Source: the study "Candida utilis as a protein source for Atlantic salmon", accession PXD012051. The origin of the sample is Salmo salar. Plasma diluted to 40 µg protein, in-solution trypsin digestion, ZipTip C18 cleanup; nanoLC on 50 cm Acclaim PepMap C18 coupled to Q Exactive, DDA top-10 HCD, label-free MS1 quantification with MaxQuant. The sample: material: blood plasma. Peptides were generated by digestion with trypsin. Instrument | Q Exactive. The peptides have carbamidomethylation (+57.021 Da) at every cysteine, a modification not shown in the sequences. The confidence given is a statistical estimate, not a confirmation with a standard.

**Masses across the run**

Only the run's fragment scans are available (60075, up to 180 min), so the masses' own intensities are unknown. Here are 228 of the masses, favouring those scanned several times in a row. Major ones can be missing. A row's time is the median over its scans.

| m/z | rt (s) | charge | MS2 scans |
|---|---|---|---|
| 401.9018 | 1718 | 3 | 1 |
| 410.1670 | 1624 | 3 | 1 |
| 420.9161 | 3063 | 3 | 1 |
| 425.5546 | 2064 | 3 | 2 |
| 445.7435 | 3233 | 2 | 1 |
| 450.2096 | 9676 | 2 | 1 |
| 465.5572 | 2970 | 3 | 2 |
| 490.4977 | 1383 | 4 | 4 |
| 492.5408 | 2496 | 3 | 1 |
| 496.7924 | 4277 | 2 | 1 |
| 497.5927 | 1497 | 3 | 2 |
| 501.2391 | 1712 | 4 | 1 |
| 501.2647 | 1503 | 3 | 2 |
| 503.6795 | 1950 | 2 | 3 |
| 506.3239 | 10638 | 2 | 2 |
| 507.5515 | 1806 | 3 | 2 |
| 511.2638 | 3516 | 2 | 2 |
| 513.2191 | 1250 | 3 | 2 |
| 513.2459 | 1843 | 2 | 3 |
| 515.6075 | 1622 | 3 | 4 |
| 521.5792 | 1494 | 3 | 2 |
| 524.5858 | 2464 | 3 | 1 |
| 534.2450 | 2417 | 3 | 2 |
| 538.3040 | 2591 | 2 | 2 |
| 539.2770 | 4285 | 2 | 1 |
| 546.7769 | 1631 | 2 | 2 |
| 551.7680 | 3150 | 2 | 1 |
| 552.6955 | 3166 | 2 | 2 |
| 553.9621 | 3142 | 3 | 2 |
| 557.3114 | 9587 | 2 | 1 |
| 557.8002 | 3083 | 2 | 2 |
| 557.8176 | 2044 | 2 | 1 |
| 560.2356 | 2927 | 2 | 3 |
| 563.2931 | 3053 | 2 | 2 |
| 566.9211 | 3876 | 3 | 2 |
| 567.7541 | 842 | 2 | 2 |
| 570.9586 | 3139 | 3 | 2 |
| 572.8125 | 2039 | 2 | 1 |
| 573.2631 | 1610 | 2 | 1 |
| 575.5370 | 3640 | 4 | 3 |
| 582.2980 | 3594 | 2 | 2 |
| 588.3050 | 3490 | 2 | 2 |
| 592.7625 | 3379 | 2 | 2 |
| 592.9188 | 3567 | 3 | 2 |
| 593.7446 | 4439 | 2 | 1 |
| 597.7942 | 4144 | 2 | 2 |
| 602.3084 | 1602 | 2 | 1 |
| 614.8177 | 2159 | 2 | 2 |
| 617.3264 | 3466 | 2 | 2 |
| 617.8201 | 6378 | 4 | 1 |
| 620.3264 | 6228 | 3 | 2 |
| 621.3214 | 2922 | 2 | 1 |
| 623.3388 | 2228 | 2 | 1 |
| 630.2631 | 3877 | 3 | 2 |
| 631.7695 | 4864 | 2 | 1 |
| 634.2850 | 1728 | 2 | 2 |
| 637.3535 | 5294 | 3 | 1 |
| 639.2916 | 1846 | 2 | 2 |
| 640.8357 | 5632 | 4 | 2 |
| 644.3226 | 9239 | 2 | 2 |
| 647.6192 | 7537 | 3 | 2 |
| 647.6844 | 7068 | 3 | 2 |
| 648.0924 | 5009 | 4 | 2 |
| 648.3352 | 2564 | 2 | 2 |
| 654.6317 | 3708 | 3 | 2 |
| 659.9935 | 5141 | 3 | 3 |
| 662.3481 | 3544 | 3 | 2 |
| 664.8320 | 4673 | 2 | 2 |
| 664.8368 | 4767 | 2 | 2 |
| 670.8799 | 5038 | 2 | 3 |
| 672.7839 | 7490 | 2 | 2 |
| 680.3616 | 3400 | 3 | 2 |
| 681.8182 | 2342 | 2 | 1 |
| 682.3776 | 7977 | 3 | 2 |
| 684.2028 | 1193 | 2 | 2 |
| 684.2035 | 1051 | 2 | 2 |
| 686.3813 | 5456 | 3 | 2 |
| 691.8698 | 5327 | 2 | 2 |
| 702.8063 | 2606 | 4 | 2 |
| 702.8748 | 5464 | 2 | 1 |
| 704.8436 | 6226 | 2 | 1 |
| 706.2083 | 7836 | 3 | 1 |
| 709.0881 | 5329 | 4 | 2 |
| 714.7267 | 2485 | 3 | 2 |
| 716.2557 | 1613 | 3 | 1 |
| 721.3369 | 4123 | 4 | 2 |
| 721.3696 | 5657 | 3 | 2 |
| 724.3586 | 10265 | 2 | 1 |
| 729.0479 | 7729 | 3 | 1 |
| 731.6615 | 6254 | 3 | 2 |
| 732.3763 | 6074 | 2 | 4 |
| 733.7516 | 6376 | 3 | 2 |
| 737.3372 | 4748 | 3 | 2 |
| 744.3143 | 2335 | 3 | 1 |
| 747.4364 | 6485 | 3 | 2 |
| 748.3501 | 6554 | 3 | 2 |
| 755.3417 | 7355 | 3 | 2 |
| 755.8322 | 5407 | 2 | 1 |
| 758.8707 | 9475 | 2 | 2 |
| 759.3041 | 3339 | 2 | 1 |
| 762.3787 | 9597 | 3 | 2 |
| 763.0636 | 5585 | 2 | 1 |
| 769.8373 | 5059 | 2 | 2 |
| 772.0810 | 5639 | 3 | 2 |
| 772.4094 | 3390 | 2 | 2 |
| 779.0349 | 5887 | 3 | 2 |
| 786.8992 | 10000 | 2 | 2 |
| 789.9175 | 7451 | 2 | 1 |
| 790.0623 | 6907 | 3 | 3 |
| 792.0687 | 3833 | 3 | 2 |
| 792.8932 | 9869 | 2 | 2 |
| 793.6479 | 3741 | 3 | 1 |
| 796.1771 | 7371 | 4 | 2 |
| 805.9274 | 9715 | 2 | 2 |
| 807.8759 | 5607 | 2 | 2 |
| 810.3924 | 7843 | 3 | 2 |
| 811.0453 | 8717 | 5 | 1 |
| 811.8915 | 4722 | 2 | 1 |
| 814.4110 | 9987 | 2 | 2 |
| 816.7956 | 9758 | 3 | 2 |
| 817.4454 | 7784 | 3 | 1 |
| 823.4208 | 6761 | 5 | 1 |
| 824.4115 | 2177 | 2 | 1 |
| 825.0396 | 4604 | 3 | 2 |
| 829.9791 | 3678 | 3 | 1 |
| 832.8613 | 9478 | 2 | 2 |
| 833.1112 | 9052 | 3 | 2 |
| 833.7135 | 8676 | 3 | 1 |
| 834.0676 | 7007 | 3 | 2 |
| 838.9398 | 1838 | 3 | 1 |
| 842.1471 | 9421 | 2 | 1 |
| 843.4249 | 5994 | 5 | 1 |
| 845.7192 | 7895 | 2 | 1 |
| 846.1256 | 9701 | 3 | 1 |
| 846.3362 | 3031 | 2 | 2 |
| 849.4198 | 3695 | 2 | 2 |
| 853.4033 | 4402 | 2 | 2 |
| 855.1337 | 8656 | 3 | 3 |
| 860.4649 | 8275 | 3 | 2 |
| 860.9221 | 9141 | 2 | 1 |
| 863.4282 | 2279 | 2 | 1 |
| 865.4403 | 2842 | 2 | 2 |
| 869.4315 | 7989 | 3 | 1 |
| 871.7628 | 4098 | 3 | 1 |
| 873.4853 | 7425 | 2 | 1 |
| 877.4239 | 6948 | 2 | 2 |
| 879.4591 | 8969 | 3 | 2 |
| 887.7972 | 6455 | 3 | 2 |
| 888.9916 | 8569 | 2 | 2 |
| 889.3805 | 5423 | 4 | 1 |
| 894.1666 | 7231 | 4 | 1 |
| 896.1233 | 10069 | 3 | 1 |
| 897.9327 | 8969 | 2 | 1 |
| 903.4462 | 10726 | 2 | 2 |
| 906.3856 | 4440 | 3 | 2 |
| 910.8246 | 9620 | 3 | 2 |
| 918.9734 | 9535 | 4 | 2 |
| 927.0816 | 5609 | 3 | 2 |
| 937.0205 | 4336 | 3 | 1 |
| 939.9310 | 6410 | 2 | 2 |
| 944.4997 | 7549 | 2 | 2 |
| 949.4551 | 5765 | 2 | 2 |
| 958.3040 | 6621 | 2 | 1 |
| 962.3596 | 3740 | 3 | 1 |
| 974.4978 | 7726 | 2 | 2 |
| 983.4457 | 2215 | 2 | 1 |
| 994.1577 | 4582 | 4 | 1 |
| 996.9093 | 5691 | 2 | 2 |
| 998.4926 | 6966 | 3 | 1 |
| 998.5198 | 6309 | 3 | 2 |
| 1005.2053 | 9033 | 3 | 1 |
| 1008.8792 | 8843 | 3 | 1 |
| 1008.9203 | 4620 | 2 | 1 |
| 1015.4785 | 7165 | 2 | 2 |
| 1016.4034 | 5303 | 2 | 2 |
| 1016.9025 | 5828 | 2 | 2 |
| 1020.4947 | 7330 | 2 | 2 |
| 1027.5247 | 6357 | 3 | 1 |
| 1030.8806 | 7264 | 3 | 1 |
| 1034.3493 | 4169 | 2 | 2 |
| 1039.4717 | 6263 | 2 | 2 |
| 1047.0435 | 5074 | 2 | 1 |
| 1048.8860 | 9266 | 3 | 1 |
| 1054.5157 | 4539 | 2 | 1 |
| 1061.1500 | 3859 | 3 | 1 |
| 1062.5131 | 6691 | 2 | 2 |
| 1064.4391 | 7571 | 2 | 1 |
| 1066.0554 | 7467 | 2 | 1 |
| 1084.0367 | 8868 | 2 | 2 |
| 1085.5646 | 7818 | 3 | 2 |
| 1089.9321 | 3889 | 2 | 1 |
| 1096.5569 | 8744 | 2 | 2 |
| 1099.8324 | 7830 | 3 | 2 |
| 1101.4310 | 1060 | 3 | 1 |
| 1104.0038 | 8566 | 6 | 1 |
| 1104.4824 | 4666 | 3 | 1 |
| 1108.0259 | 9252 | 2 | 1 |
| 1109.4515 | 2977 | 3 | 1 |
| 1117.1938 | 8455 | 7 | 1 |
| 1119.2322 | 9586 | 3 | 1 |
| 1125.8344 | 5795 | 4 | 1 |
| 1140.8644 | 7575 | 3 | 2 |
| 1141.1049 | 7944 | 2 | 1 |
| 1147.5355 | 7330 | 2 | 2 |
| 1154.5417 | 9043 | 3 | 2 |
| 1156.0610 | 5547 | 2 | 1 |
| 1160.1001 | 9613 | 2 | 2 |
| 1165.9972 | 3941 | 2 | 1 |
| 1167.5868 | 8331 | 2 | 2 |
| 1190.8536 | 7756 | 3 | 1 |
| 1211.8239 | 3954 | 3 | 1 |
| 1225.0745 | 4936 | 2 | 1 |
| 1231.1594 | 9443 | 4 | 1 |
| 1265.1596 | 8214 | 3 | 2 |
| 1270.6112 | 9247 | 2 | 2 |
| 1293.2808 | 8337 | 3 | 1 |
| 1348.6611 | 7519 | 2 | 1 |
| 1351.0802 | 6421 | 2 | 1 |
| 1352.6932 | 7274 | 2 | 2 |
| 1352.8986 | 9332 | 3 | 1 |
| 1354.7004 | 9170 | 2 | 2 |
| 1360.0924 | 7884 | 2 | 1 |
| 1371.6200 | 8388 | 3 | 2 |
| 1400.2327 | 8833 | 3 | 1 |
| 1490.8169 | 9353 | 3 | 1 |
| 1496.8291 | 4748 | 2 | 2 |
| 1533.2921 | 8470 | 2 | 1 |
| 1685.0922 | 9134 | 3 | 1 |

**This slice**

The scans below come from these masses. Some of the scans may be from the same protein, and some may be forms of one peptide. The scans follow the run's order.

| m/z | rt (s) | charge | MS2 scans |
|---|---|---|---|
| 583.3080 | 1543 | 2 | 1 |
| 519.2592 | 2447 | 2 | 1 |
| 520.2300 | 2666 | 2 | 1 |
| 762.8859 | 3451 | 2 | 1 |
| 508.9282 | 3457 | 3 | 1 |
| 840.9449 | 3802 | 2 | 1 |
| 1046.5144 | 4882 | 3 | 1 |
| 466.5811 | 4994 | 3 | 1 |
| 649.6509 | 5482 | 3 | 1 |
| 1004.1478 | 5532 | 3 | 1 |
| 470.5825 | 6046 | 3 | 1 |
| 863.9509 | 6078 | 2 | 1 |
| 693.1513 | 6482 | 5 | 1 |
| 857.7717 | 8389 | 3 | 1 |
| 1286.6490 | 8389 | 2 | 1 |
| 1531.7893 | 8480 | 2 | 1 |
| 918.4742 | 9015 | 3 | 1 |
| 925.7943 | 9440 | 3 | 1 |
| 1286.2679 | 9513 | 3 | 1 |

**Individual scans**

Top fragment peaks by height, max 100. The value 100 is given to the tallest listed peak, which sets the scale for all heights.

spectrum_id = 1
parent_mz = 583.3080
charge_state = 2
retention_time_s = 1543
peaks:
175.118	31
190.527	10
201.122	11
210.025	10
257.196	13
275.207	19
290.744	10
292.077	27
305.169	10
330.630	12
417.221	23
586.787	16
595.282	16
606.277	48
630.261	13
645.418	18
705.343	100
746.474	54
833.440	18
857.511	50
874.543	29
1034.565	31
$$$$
Suggested sequence: MCQTSLGLKK (prob. 99%)
Assignments: 275.207 (y2); 746.474 (y7); 874.543 (y8); 1034.565 (y9); 292.077 (b2); 257.196 (y2-H2O); 857.511 (y8-NH3)

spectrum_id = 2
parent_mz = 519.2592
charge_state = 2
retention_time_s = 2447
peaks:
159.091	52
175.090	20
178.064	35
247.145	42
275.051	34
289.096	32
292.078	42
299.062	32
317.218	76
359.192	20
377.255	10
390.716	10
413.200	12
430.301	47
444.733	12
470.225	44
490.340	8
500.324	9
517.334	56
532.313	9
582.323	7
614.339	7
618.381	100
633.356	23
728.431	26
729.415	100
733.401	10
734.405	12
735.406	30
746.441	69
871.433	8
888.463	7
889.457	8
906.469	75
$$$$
Relative to scan 1, this peptide measures about 128.10 Da lighter. Recurring here: that scan's b2. Shifted by that mass: scan 1's y7 to 618.381 (y6 here), y8 to 746.441 (y7 here), y9 to 906.469 (y8 here).
Suggested sequence: MCQTSLGLK (prob. 99%)
Assignments: 317.218 (y3); 430.301 (y4); 517.334 (y5); 618.381 (y6); 746.441 (y7); 906.469 (y8); 292.078 (b2); 728.431 (y7-H2O); 729.415 (y7-NH3); 888.463 (y8-H2O); 444.733 (y8-H2O++); 289.096 (internal CQ); 359.192 (internal TSLG)

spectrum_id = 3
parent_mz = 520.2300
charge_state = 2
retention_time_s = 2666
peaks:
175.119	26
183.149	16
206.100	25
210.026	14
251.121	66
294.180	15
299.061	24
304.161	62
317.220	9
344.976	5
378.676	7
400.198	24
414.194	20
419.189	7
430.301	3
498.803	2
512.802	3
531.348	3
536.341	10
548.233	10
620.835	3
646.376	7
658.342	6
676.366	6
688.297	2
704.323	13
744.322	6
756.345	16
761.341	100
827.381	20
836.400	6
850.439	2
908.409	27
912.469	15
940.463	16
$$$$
Suggested sequence: MFGGVEDER (prob. 99%)
Assignments: 175.119 (y1); 304.161 (y2); 419.189 (y3); 548.233 (y4); 704.323 (y6); 761.341 (y7); 908.409 (y8); 744.322 (y7-NH3); 251.121 (a2)

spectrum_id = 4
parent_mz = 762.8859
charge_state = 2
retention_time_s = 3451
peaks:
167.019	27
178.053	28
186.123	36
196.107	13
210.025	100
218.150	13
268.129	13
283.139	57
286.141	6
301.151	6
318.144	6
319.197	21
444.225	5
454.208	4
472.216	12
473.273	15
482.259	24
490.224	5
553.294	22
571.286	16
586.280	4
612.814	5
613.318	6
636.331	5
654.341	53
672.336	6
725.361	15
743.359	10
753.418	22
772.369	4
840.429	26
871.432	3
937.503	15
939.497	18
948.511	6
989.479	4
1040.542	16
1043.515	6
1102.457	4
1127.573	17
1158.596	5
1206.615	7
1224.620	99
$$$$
Suggested sequence: DGKPSTWVTAYTAK (prob. 99%)
Assignments: 218.150 (y2); 319.197 (y3); 482.259 (y4); 553.294 (y5); 654.341 (y6); 753.418 (y7); 939.497 (y8); 1040.542 (y9); 1127.573 (y10); 1224.620 (y11); 612.814 (y11++); 301.151 (b3); 586.280 (b6); 772.369 (b7); 871.432 (b8); 1043.515 (b10); 636.331 (y6-H2O); 1206.615 (y11-H2O); 283.139 (b3-H2O); 186.123 (internal GK); 268.129 (internal PST-H2O); 286.141 (internal PST); 472.216 (internal PSTW); 571.286 (internal PSTWV); 672.336 (internal PSTWVT); 613.318 (y11++ iso1)

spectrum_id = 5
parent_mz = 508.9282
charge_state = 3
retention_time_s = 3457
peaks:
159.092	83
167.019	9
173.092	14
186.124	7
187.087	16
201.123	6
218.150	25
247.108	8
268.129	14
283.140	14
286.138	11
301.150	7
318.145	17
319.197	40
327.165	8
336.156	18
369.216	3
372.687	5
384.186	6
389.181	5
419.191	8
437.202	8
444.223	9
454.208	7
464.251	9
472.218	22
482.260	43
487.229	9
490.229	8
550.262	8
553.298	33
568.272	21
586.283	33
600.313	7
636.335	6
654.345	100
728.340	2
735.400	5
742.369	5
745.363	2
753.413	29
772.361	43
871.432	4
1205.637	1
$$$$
Same neutral mass as scan 4, in a different charge state and at about the same time. Shared peaks include that scan's b7, b8, y2, y3, y4, y5, y6 and y7.
Suggested sequence: DGKPSTWVTAYTAK (prob. 99%)
Assignments: 218.150 (y2); 319.197 (y3); 482.260 (y4); 553.298 (y5); 654.345 (y6); 753.413 (y7); 301.150 (b3); 586.283 (b6); 772.361 (b7); 871.432 (b8); 201.123 (y2-NH3); 464.251 (y4-H2O); 636.335 (y6-H2O); 735.400 (y7-H2O); 283.140 (b3-H2O); 568.272 (b6-H2O); 173.092 (internal TA); 186.124 (internal GK); 268.129 (internal PST-H2O); 286.138 (internal PST); 318.145 (internal TAY-H2O); 336.156 (internal TAY); 437.202 (internal TAYT); 472.218 (internal PSTW); 159.092 (immonium W)

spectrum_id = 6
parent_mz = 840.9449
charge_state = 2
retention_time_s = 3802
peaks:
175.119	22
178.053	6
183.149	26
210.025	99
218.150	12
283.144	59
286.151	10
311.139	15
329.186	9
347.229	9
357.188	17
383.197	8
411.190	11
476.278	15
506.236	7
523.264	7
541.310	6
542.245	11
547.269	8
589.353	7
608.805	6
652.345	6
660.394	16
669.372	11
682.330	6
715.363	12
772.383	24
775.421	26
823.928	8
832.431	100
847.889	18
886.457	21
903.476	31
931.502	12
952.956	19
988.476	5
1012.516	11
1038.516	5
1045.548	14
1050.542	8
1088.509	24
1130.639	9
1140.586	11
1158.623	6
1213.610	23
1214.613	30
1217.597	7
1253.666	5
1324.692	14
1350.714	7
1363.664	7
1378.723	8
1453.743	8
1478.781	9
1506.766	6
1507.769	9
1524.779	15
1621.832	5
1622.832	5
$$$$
Suggested sequence: RAEALQYVNLGYQR (prob. 99%)
Assignments: 175.119 (y1); 523.264 (y4); 1012.516 (y8); 1140.586 (y9); 1253.666 (y10); 1324.692 (y11); 1453.743 (y12); 1524.779 (y13); 357.188 (b3); 541.310 (b5); 669.372 (b6); 832.431 (b7); 931.502 (b8); 1045.548 (b9); 1158.623 (b10); 1378.723 (b12); 1506.766 (b13); 286.151 (y2-NH3); 506.236 (y4-NH3); 1507.769 (y13-NH3); 652.345 (b6-NH3); 1130.639 (a10); 1350.714 (a12); 1478.781 (a13)

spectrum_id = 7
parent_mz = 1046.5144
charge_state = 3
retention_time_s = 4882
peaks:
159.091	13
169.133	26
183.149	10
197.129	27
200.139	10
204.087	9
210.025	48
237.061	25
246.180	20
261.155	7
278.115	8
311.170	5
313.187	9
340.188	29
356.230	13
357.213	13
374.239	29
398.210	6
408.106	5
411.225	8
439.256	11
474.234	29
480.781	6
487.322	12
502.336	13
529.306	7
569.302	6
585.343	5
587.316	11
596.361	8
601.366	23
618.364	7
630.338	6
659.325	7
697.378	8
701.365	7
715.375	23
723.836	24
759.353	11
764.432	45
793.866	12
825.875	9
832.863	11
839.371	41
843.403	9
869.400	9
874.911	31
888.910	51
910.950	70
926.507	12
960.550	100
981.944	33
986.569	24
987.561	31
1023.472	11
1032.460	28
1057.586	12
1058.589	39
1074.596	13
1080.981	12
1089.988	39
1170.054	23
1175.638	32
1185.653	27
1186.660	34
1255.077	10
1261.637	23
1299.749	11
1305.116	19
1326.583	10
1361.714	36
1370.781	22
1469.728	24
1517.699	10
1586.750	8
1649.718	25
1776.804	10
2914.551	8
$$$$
Suggested sequence: KAESLTASDREEEACVWTNPVYNIQVK (prob. 99%)
Assignments: 246.180 (y2); 374.239 (y3); 487.322 (y4); 601.366 (y5); 764.432 (y6); 960.550 (y8); 480.781 (y8++); 1074.596 (y9); 1175.638 (y10); 1361.714 (y11); 910.950 (y15++); 1305.116 (y22++); 200.139 (b2); 630.338 (b6); 659.325 (b12++); 723.836 (b13++); 1517.699 (b14); 759.353 (b14++); 839.371 (b15++); 1776.804 (b16); 888.910 (b16++); 981.944 (b17++); 1032.460 (b18++); 356.230 (y3-H2O); 357.213 (y3-NH3); 311.170 (b3-H2O); 1023.472 (b18-H2O++); 1080.981 (b19-NH3++); 169.133 (internal PV-CO); 197.129 (internal PV); 278.115 (internal YN); 474.234 (internal NPVY); 587.316 (internal PVYNI); 715.375 (internal PVYNIQ); 159.091 (immonium W)

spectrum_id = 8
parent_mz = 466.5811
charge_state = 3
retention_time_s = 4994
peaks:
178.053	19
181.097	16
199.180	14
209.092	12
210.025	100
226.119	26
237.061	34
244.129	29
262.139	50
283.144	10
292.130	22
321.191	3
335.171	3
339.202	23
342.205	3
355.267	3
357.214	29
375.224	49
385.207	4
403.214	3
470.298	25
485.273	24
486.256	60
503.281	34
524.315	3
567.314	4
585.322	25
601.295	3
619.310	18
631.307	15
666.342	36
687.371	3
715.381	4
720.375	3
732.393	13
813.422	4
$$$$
Suggested sequence: DKLIDFYQLDK (prob. 99%)
Assignments: 262.139 (y2); 375.224 (y3); 503.281 (y4); 666.342 (y5); 813.422 (y6); 244.129 (b2); 357.214 (b3); 470.298 (b4); 585.322 (b5); 732.393 (b6); 485.273 (y4-H2O); 486.256 (y4-NH3); 226.119 (b2-H2O); 339.202 (b3-H2O); 567.314 (b5-H2O); 292.130 (internal YQ); 342.205 (internal LID)

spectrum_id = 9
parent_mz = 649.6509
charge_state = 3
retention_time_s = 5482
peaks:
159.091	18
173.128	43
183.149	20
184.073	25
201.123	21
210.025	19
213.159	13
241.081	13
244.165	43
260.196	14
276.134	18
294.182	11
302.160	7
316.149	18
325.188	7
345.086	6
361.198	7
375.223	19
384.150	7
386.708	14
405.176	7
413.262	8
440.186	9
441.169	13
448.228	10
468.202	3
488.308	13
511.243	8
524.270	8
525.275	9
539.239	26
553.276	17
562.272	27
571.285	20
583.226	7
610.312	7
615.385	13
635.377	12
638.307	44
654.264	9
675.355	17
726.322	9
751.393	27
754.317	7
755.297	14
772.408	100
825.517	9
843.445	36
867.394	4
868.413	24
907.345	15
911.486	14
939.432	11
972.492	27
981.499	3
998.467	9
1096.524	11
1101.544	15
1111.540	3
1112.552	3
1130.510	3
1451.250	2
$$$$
Suggested sequence: QNSAGIFQEEAPINSWR (prob. 99%)
Assignments: 361.198 (y2); 448.228 (y3); 562.272 (y4); 675.355 (y5); 772.408 (y6); 386.708 (y6++); 843.445 (y7); 972.492 (y8); 571.285 (b6); 384.150 (b4-NH3); 440.186 (b5-H2O); 441.169 (b5-NH3); 553.276 (b6-H2O); 325.188 (internal PIN); 405.176 (internal FQE); 159.091 (immonium W)

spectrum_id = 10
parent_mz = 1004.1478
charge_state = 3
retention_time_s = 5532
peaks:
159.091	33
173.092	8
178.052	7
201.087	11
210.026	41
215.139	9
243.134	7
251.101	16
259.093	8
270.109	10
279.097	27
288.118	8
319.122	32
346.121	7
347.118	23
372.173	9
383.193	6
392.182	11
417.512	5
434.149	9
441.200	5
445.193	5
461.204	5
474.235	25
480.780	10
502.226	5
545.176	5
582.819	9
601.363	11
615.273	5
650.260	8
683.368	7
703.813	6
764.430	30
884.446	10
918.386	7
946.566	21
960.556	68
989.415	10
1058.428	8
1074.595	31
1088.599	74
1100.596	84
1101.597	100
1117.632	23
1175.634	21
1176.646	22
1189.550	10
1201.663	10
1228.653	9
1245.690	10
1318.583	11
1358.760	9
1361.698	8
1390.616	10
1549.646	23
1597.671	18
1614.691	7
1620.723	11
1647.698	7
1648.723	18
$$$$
Suggested sequence: AESLTASDREEEACVWTNPVYNIQVK selected as M+1 (prob. 90%)
Assignments: 601.363 (y5); 764.430 (y6); 960.556 (y8); 480.780 (y8++); 1074.595 (y9); 1175.634 (y10); 1361.698 (y11); 201.087 (b2); 288.118 (b3); 1189.550 (b11); 1318.583 (b12); 1549.646 (b14); 1648.723 (b15); 270.109 (b3-H2O); 383.193 (b4-H2O); 173.092 (a2); 1620.723 (a15); 474.235 (internal NPVY); 159.091 (immonium W); 1176.646 (y10 iso1)

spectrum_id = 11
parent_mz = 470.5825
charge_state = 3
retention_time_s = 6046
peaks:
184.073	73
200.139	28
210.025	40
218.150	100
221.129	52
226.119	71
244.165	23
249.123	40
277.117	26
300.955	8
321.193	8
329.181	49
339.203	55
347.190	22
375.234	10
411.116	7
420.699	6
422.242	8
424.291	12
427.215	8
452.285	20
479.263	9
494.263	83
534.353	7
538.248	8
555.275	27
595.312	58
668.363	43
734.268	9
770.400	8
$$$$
Suggested sequence: IPQLTDFTFEAK (prob. 99%)
Assignments: 218.150 (y2); 347.190 (y3); 494.263 (y4); 595.312 (y5); 339.203 (b3); 452.285 (b4); 668.363 (b6); 200.139 (y2-H2O); 329.181 (y3-H2O); 420.699 (y7-NH3++); 321.193 (b3-H2O); 424.291 (a4); 221.129 (internal FT-CO); 226.119 (internal PQ); 249.123 (internal FT); 277.117 (internal FE); 555.275 (internal PQLTD)

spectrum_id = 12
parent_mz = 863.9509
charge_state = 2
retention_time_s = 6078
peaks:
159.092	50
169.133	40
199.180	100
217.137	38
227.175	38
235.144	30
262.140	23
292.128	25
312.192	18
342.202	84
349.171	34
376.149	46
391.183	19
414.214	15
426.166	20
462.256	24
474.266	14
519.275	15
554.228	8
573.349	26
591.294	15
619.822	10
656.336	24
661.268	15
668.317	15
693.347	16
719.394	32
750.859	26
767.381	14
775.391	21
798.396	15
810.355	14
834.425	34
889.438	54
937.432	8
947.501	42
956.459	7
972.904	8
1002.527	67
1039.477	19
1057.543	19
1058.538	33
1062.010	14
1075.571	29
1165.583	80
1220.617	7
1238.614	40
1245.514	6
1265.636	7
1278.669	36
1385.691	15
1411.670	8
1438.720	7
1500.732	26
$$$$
Suggested sequence: LIDFYQLDKELSDK (prob. 99%)
Assignments: 262.140 (y2); 349.171 (y3); 462.256 (y4); 591.294 (y5); 719.394 (y6); 834.425 (y7); 947.501 (y8); 1075.571 (y9); 1238.614 (y10); 619.822 (y10++); 1385.691 (y11); 693.347 (y11++); 1500.732 (y12); 750.859 (y12++); 227.175 (b2); 342.202 (b3); 1265.636 (b10); 1057.543 (y9-H2O); 1058.538 (y9-NH3); 1220.617 (y10-H2O); 798.396 (y13-H2O++); 199.180 (a2); 292.128 (internal YQ); 426.166 (internal DFY); 554.228 (internal DFYQ)
Probable second peptide in the scan: VGMCLYLNSDVLGER (2+, m/z 863.42): 474.266 (y4); 775.391 (y7); 889.438 (y8); 1002.527 (y9); 1165.583 (y10); 1278.669 (y11)

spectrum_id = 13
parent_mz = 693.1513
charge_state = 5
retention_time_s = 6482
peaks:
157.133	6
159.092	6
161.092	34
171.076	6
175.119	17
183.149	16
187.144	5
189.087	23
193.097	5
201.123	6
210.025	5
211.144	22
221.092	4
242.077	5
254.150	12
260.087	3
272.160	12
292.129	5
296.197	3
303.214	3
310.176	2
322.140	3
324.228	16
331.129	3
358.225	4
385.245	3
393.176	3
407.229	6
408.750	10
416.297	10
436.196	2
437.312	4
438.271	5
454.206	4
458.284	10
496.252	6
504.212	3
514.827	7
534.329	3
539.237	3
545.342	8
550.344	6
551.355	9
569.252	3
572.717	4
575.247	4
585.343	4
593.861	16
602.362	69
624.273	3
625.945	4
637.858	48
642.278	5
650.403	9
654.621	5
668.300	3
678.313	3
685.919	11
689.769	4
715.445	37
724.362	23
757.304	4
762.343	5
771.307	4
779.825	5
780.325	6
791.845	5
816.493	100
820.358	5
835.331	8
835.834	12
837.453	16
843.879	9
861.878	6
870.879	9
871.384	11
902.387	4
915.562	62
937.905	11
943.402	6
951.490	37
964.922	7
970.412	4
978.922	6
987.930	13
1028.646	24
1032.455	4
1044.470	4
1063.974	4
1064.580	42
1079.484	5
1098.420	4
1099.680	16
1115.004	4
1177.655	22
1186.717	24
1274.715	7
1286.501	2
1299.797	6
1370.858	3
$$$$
Suggested sequence: TSTGGTHWGGNDDKGVEATGYALSALVTLGELKR (prob. 99%)
Assignments: 175.119 (y1); 303.214 (y2); 416.297 (y3); 545.342 (y4); 602.362 (y5); 715.445 (y6); 358.225 (y6++); 816.493 (y7); 408.750 (y7++); 915.562 (y8); 458.284 (y8++); 1028.646 (y9); 514.827 (y9++); 1099.680 (y10); 550.344 (y10++); 1186.717 (y11); 593.861 (y11++); 1299.797 (y12); 650.403 (y12++); 685.919 (y13++); 189.087 (b2); 642.278 (b7); 1286.501 (b13); 964.922 (b20++); 171.076 (b2-H2O); 624.273 (b7-H2O); 161.092 (a2); 193.097 (internal GY-CO); 201.123 (internal LS); 221.092 (internal GY); 254.150 (internal ALS-H2O); 272.160 (internal ALS); 292.129 (internal GYA); 322.140 (internal TGY); 385.245 (internal LSAL); 393.176 (internal ATGY); 159.092 (immonium W)

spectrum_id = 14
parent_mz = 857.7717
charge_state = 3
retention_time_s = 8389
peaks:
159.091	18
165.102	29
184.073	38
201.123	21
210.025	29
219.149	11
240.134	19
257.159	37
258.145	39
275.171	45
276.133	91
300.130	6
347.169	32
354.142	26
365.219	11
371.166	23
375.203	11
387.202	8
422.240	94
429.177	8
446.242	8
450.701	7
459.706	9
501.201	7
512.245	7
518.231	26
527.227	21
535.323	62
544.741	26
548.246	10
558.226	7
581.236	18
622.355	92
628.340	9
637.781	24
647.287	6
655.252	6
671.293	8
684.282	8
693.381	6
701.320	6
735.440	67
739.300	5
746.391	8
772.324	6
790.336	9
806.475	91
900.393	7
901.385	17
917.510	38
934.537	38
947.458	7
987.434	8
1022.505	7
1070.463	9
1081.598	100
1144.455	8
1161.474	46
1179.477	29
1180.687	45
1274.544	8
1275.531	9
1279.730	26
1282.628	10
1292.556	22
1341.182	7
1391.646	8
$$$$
Suggested sequence: ANGQFGNTQCTIVVFQALSLFQK (prob. 99%)
Assignments: 275.171 (y2); 422.240 (y3); 535.323 (y4); 622.355 (y5); 735.440 (y6); 806.475 (y7); 934.537 (y8); 1081.598 (y9); 1180.687 (y10); 1279.730 (y11); 371.166 (b4); 518.231 (b5); 790.336 (b8); 1179.477 (b11); 1292.556 (b12); 1391.646 (b13); 257.159 (y2-H2O); 258.145 (y2-NH3); 917.510 (y8-NH3); 354.142 (b4-NH3); 501.201 (b5-NH3); 558.226 (b6-NH3); 671.293 (b7-H2O); 772.324 (b8-H2O); 900.393 (b9-H2O); 901.385 (b9-NH3); 1161.474 (b11-H2O); 1274.544 (b12-H2O); 1275.531 (b12-NH3); 201.123 (internal LS); 276.133 (internal QF); 300.130 (internal NGQ); 347.169 (internal FQA); 375.203 (internal VFQ); 446.242 (internal VFQA)

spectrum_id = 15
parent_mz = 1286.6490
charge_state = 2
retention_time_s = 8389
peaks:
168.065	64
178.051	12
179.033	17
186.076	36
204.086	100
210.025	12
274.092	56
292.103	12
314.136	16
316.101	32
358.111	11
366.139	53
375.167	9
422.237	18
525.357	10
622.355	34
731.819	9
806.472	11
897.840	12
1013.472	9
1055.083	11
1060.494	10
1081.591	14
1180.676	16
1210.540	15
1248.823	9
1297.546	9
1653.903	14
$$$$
Against scan 14, the neutral mass is about 0.99 Da heavier. The peaks in common include scan 14's y3, y5, y7, y9 and y10.
Suggested sequence: AN(+0.98)GQFGNTQCTIVVFQALSLFQK (prob. 65%); ANGQFGN(+0.98)TQCTIVVFQALSLFQK (prob. 10%)
Assignments (best match): 422.237 (y3); 622.355 (y5); 806.472 (y7); 1081.591 (y9); 1180.676 (y10); 1653.903 (y14)

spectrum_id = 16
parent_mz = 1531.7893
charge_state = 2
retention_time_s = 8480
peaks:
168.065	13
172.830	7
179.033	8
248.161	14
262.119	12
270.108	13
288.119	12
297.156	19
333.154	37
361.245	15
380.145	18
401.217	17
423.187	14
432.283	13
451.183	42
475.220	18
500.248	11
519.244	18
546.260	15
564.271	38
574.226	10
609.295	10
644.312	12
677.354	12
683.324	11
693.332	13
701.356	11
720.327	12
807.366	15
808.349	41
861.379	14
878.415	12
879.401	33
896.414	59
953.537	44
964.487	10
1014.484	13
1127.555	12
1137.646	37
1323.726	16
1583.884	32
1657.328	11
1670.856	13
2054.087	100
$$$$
Suggested sequence: ASEYIFNALPAQSSPYSVAISSYALALTK (prob. 90%)
Assignments: 248.161 (y2); 361.245 (y3); 432.283 (y4); 953.537 (y9); 1137.646 (y11); 1583.884 (y15); 2054.087 (y20); 288.119 (b3); 451.183 (b4); 564.271 (b5); 896.414 (b8); 270.108 (b3-H2O); 546.260 (b5-H2O); 693.332 (b6-H2O); 807.366 (b7-H2O); 808.349 (b7-NH3); 878.415 (b8-H2O); 879.401 (b8-NH3); 423.187 (a4); 262.119 (internal FN); 297.156 (internal PAQ); 333.154 (internal FNA); 380.145 (internal SEY)

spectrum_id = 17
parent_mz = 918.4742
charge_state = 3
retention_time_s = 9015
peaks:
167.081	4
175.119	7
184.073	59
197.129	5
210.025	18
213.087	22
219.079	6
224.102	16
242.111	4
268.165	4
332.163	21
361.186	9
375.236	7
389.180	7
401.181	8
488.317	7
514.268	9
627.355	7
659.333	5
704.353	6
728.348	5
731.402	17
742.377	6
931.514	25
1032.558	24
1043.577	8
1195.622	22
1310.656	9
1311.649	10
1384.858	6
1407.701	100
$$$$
Suggested sequence: M(+15.99)AILDVSLPSGFVPDYTSLNELLSR (prob. 99%)
Assignments: 175.119 (y1); 375.236 (y3); 488.317 (y4); 731.402 (y6); 931.514 (y8); 1032.558 (y9); 1195.622 (y10); 1310.656 (y11); 1407.701 (y12); 704.353 (y12++); 219.079 (b2); 332.163 (b3); 659.333 (b6); 268.165 (b3-CH4SO); 197.129 (internal VP); 213.087 (internal PD); 224.102 (internal PSG-H2O); 242.111 (internal PSG); 389.180 (internal PSGF); 1311.649 (y11 iso1)

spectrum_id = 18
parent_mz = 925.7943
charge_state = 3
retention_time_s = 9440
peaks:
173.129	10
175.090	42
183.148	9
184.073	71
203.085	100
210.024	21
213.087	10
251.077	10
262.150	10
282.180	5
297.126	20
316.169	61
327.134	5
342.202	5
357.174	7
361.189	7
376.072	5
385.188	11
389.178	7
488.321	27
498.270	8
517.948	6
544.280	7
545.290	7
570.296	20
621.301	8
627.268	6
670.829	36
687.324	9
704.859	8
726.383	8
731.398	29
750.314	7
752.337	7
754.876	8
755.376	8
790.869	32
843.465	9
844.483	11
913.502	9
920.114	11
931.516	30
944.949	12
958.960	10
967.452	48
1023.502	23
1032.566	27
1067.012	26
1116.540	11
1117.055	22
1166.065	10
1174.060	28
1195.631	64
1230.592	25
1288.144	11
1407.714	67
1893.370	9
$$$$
Compared with scan 17, this peptide measures about 21.96 Da heavier. Shared peaks include scan 17's y4, y6, y8, y9 and y10.
Suggested sequence: MAILDVSLPSGFVPDYTSLNELLSR with a potassium ion in place of a proton (+37.956 Da) (unlocalised) (prob. 90%)
Assignments: 262.150 (y2); 488.321 (y4); 731.398 (y6); 844.483 (y7); 931.516 (y8); 1032.566 (y9); 1195.631 (y10); 1023.502 (y18++); 1067.012 (y19++); 1116.540 (y20++); 1174.060 (y21++); 1230.592 (y22++); 203.085 (b2); 316.169 (b3); 544.280 (b5); 843.465 (b8); 913.502 (y8-H2O); 175.090 (a2); 920.114 (parent-NH3+++); 342.202 (internal ILD); 357.174 (internal LNE); 389.178 (internal PSGF)

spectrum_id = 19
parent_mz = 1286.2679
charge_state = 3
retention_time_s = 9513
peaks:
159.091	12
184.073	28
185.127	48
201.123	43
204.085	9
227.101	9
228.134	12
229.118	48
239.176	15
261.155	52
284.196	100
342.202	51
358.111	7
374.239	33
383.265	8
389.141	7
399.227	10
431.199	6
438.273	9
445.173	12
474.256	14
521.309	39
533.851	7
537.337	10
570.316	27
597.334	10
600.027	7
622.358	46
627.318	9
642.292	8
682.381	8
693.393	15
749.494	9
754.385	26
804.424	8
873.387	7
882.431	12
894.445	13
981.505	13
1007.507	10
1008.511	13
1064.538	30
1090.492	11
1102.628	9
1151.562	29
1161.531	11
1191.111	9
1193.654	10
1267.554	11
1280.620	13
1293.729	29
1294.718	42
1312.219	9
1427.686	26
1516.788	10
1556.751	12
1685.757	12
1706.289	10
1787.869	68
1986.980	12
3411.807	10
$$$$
Suggested sequence: DIILGDDGSYSYVLSGNTWLEEFESGGEQATFLNK selected as M+2 (prob. 65%); DIILGDDGSYSYVLSGN(+0.98)TWLEEFESGGEQATFLNK selected as M+1 (prob. 20%)
Assignments (best match): 261.155 (y2); 374.239 (y3); 521.309 (y4); 622.358 (y5); 693.393 (y6); 1007.507 (y9); 1064.538 (y10); 1151.562 (y11); 1280.620 (y12); 1427.686 (y13); 1556.751 (y14); 1685.757 (y15); 229.118 (b2); 342.202 (b3); 804.424 (y7-NH3); 201.123 (a2); 284.196 (internal ILG); 399.227 (internal ILGD); 159.091 (immonium W); 1008.511 (y9 iso1)

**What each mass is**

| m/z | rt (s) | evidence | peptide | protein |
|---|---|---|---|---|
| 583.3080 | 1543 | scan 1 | MCQTSLGLKK | Complement C3 (A0A1S3LZ12) |
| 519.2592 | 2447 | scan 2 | MCQTSLGLK | Complement C3 (A0A1S3LZ12) |
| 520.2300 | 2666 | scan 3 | MFGGVEDER | Complement C3 (A0A1S3LZ12) |
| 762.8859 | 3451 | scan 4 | DGKPSTWVTAYTAK | Complement C3 (A0A1S3LZ12) |
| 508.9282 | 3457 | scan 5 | DGKPSTWVTAYTAK | Complement C3 (A0A1S3LZ12) |
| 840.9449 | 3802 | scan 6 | RAEALQYVNLGYQR | Complement C3 (A0A1S3LZ12) |
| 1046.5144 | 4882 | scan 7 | KAESLTASDREEEACVWTNPVYNIQVK | Complement C3 (A0A1S3LZ12) |
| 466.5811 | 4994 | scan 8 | DKLIDFYQLDK | Complement C3 (A0A1S3LZ12) |
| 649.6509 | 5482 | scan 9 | QNSAGIFQEEAPINSWR | Complement C3 (A0A1S3LZ12) |
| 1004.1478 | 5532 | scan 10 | AESLTASDREEEACVWTNPVYNIQVK selected as M+1 | Complement C3 (A0A1S3LZ12) |
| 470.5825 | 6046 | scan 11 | IPQLTDFTFEAK | Complement C3 (A0A1S3LZ12) |
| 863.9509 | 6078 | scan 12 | LIDFYQLDKELSDK | Complement C3 (A0A1S3LZ12) |
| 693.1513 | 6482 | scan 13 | TSTGGTHWGGNDDKGVEATGYALSALVTLGELKR | Complement C3 (A0A1S3LZ12) |
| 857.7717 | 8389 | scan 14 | ANGQFGNTQCTIVVFQALSLFQK | Complement C3 (A0A1S3LZ12) |
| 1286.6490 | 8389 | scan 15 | AN(+0.98)GQFGNTQCTIVVFQALSLFQK (uncertain) | Complement C3 (A0A1S3LZ12), if the peptide is right |
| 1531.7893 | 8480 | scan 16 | ASEYIFNALPAQSSPYSVAISSYALALTK | Complement C3 (A0A1S3LZ12) |
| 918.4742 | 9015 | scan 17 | M(+15.99)AILDVSLPSGFVPDYTSLNELLSR | Complement C3 (A0A1S3LZ12) |
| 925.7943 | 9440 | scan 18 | MAILDVSLPSGFVPDYTSLNELLSR with a potassium ion in place of a proton (+37.956 Da); the site is not settled | Complement C3 (A0A1S3LZ12) |
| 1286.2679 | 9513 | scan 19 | DIILGDDGSYSYVLSGNTWLEEFESGGEQATFLNK selected as M+2 (uncertain) | Complement C3 (A0A1S3LZ12) |

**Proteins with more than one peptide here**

- Scans 1, 2, 3, 4, 5, 6, 7, 8, 9, 10, 11, 12, 13, 14, 16, 17, 18 and 19: 16 peptides of Complement C3 (LOC106569365, A0A1S3LZ12). These scans cover residues 1026-1039, 1056-1069, 1076-1084, 1096-1112, 1154-1182, 1197-1230, 1244-1266, 1311-1322, 1387-1411, 1413-1428, 1512-1538, 1579-1588 and 1600-1634 of its 1642 residues. Scan 15 may belong here too.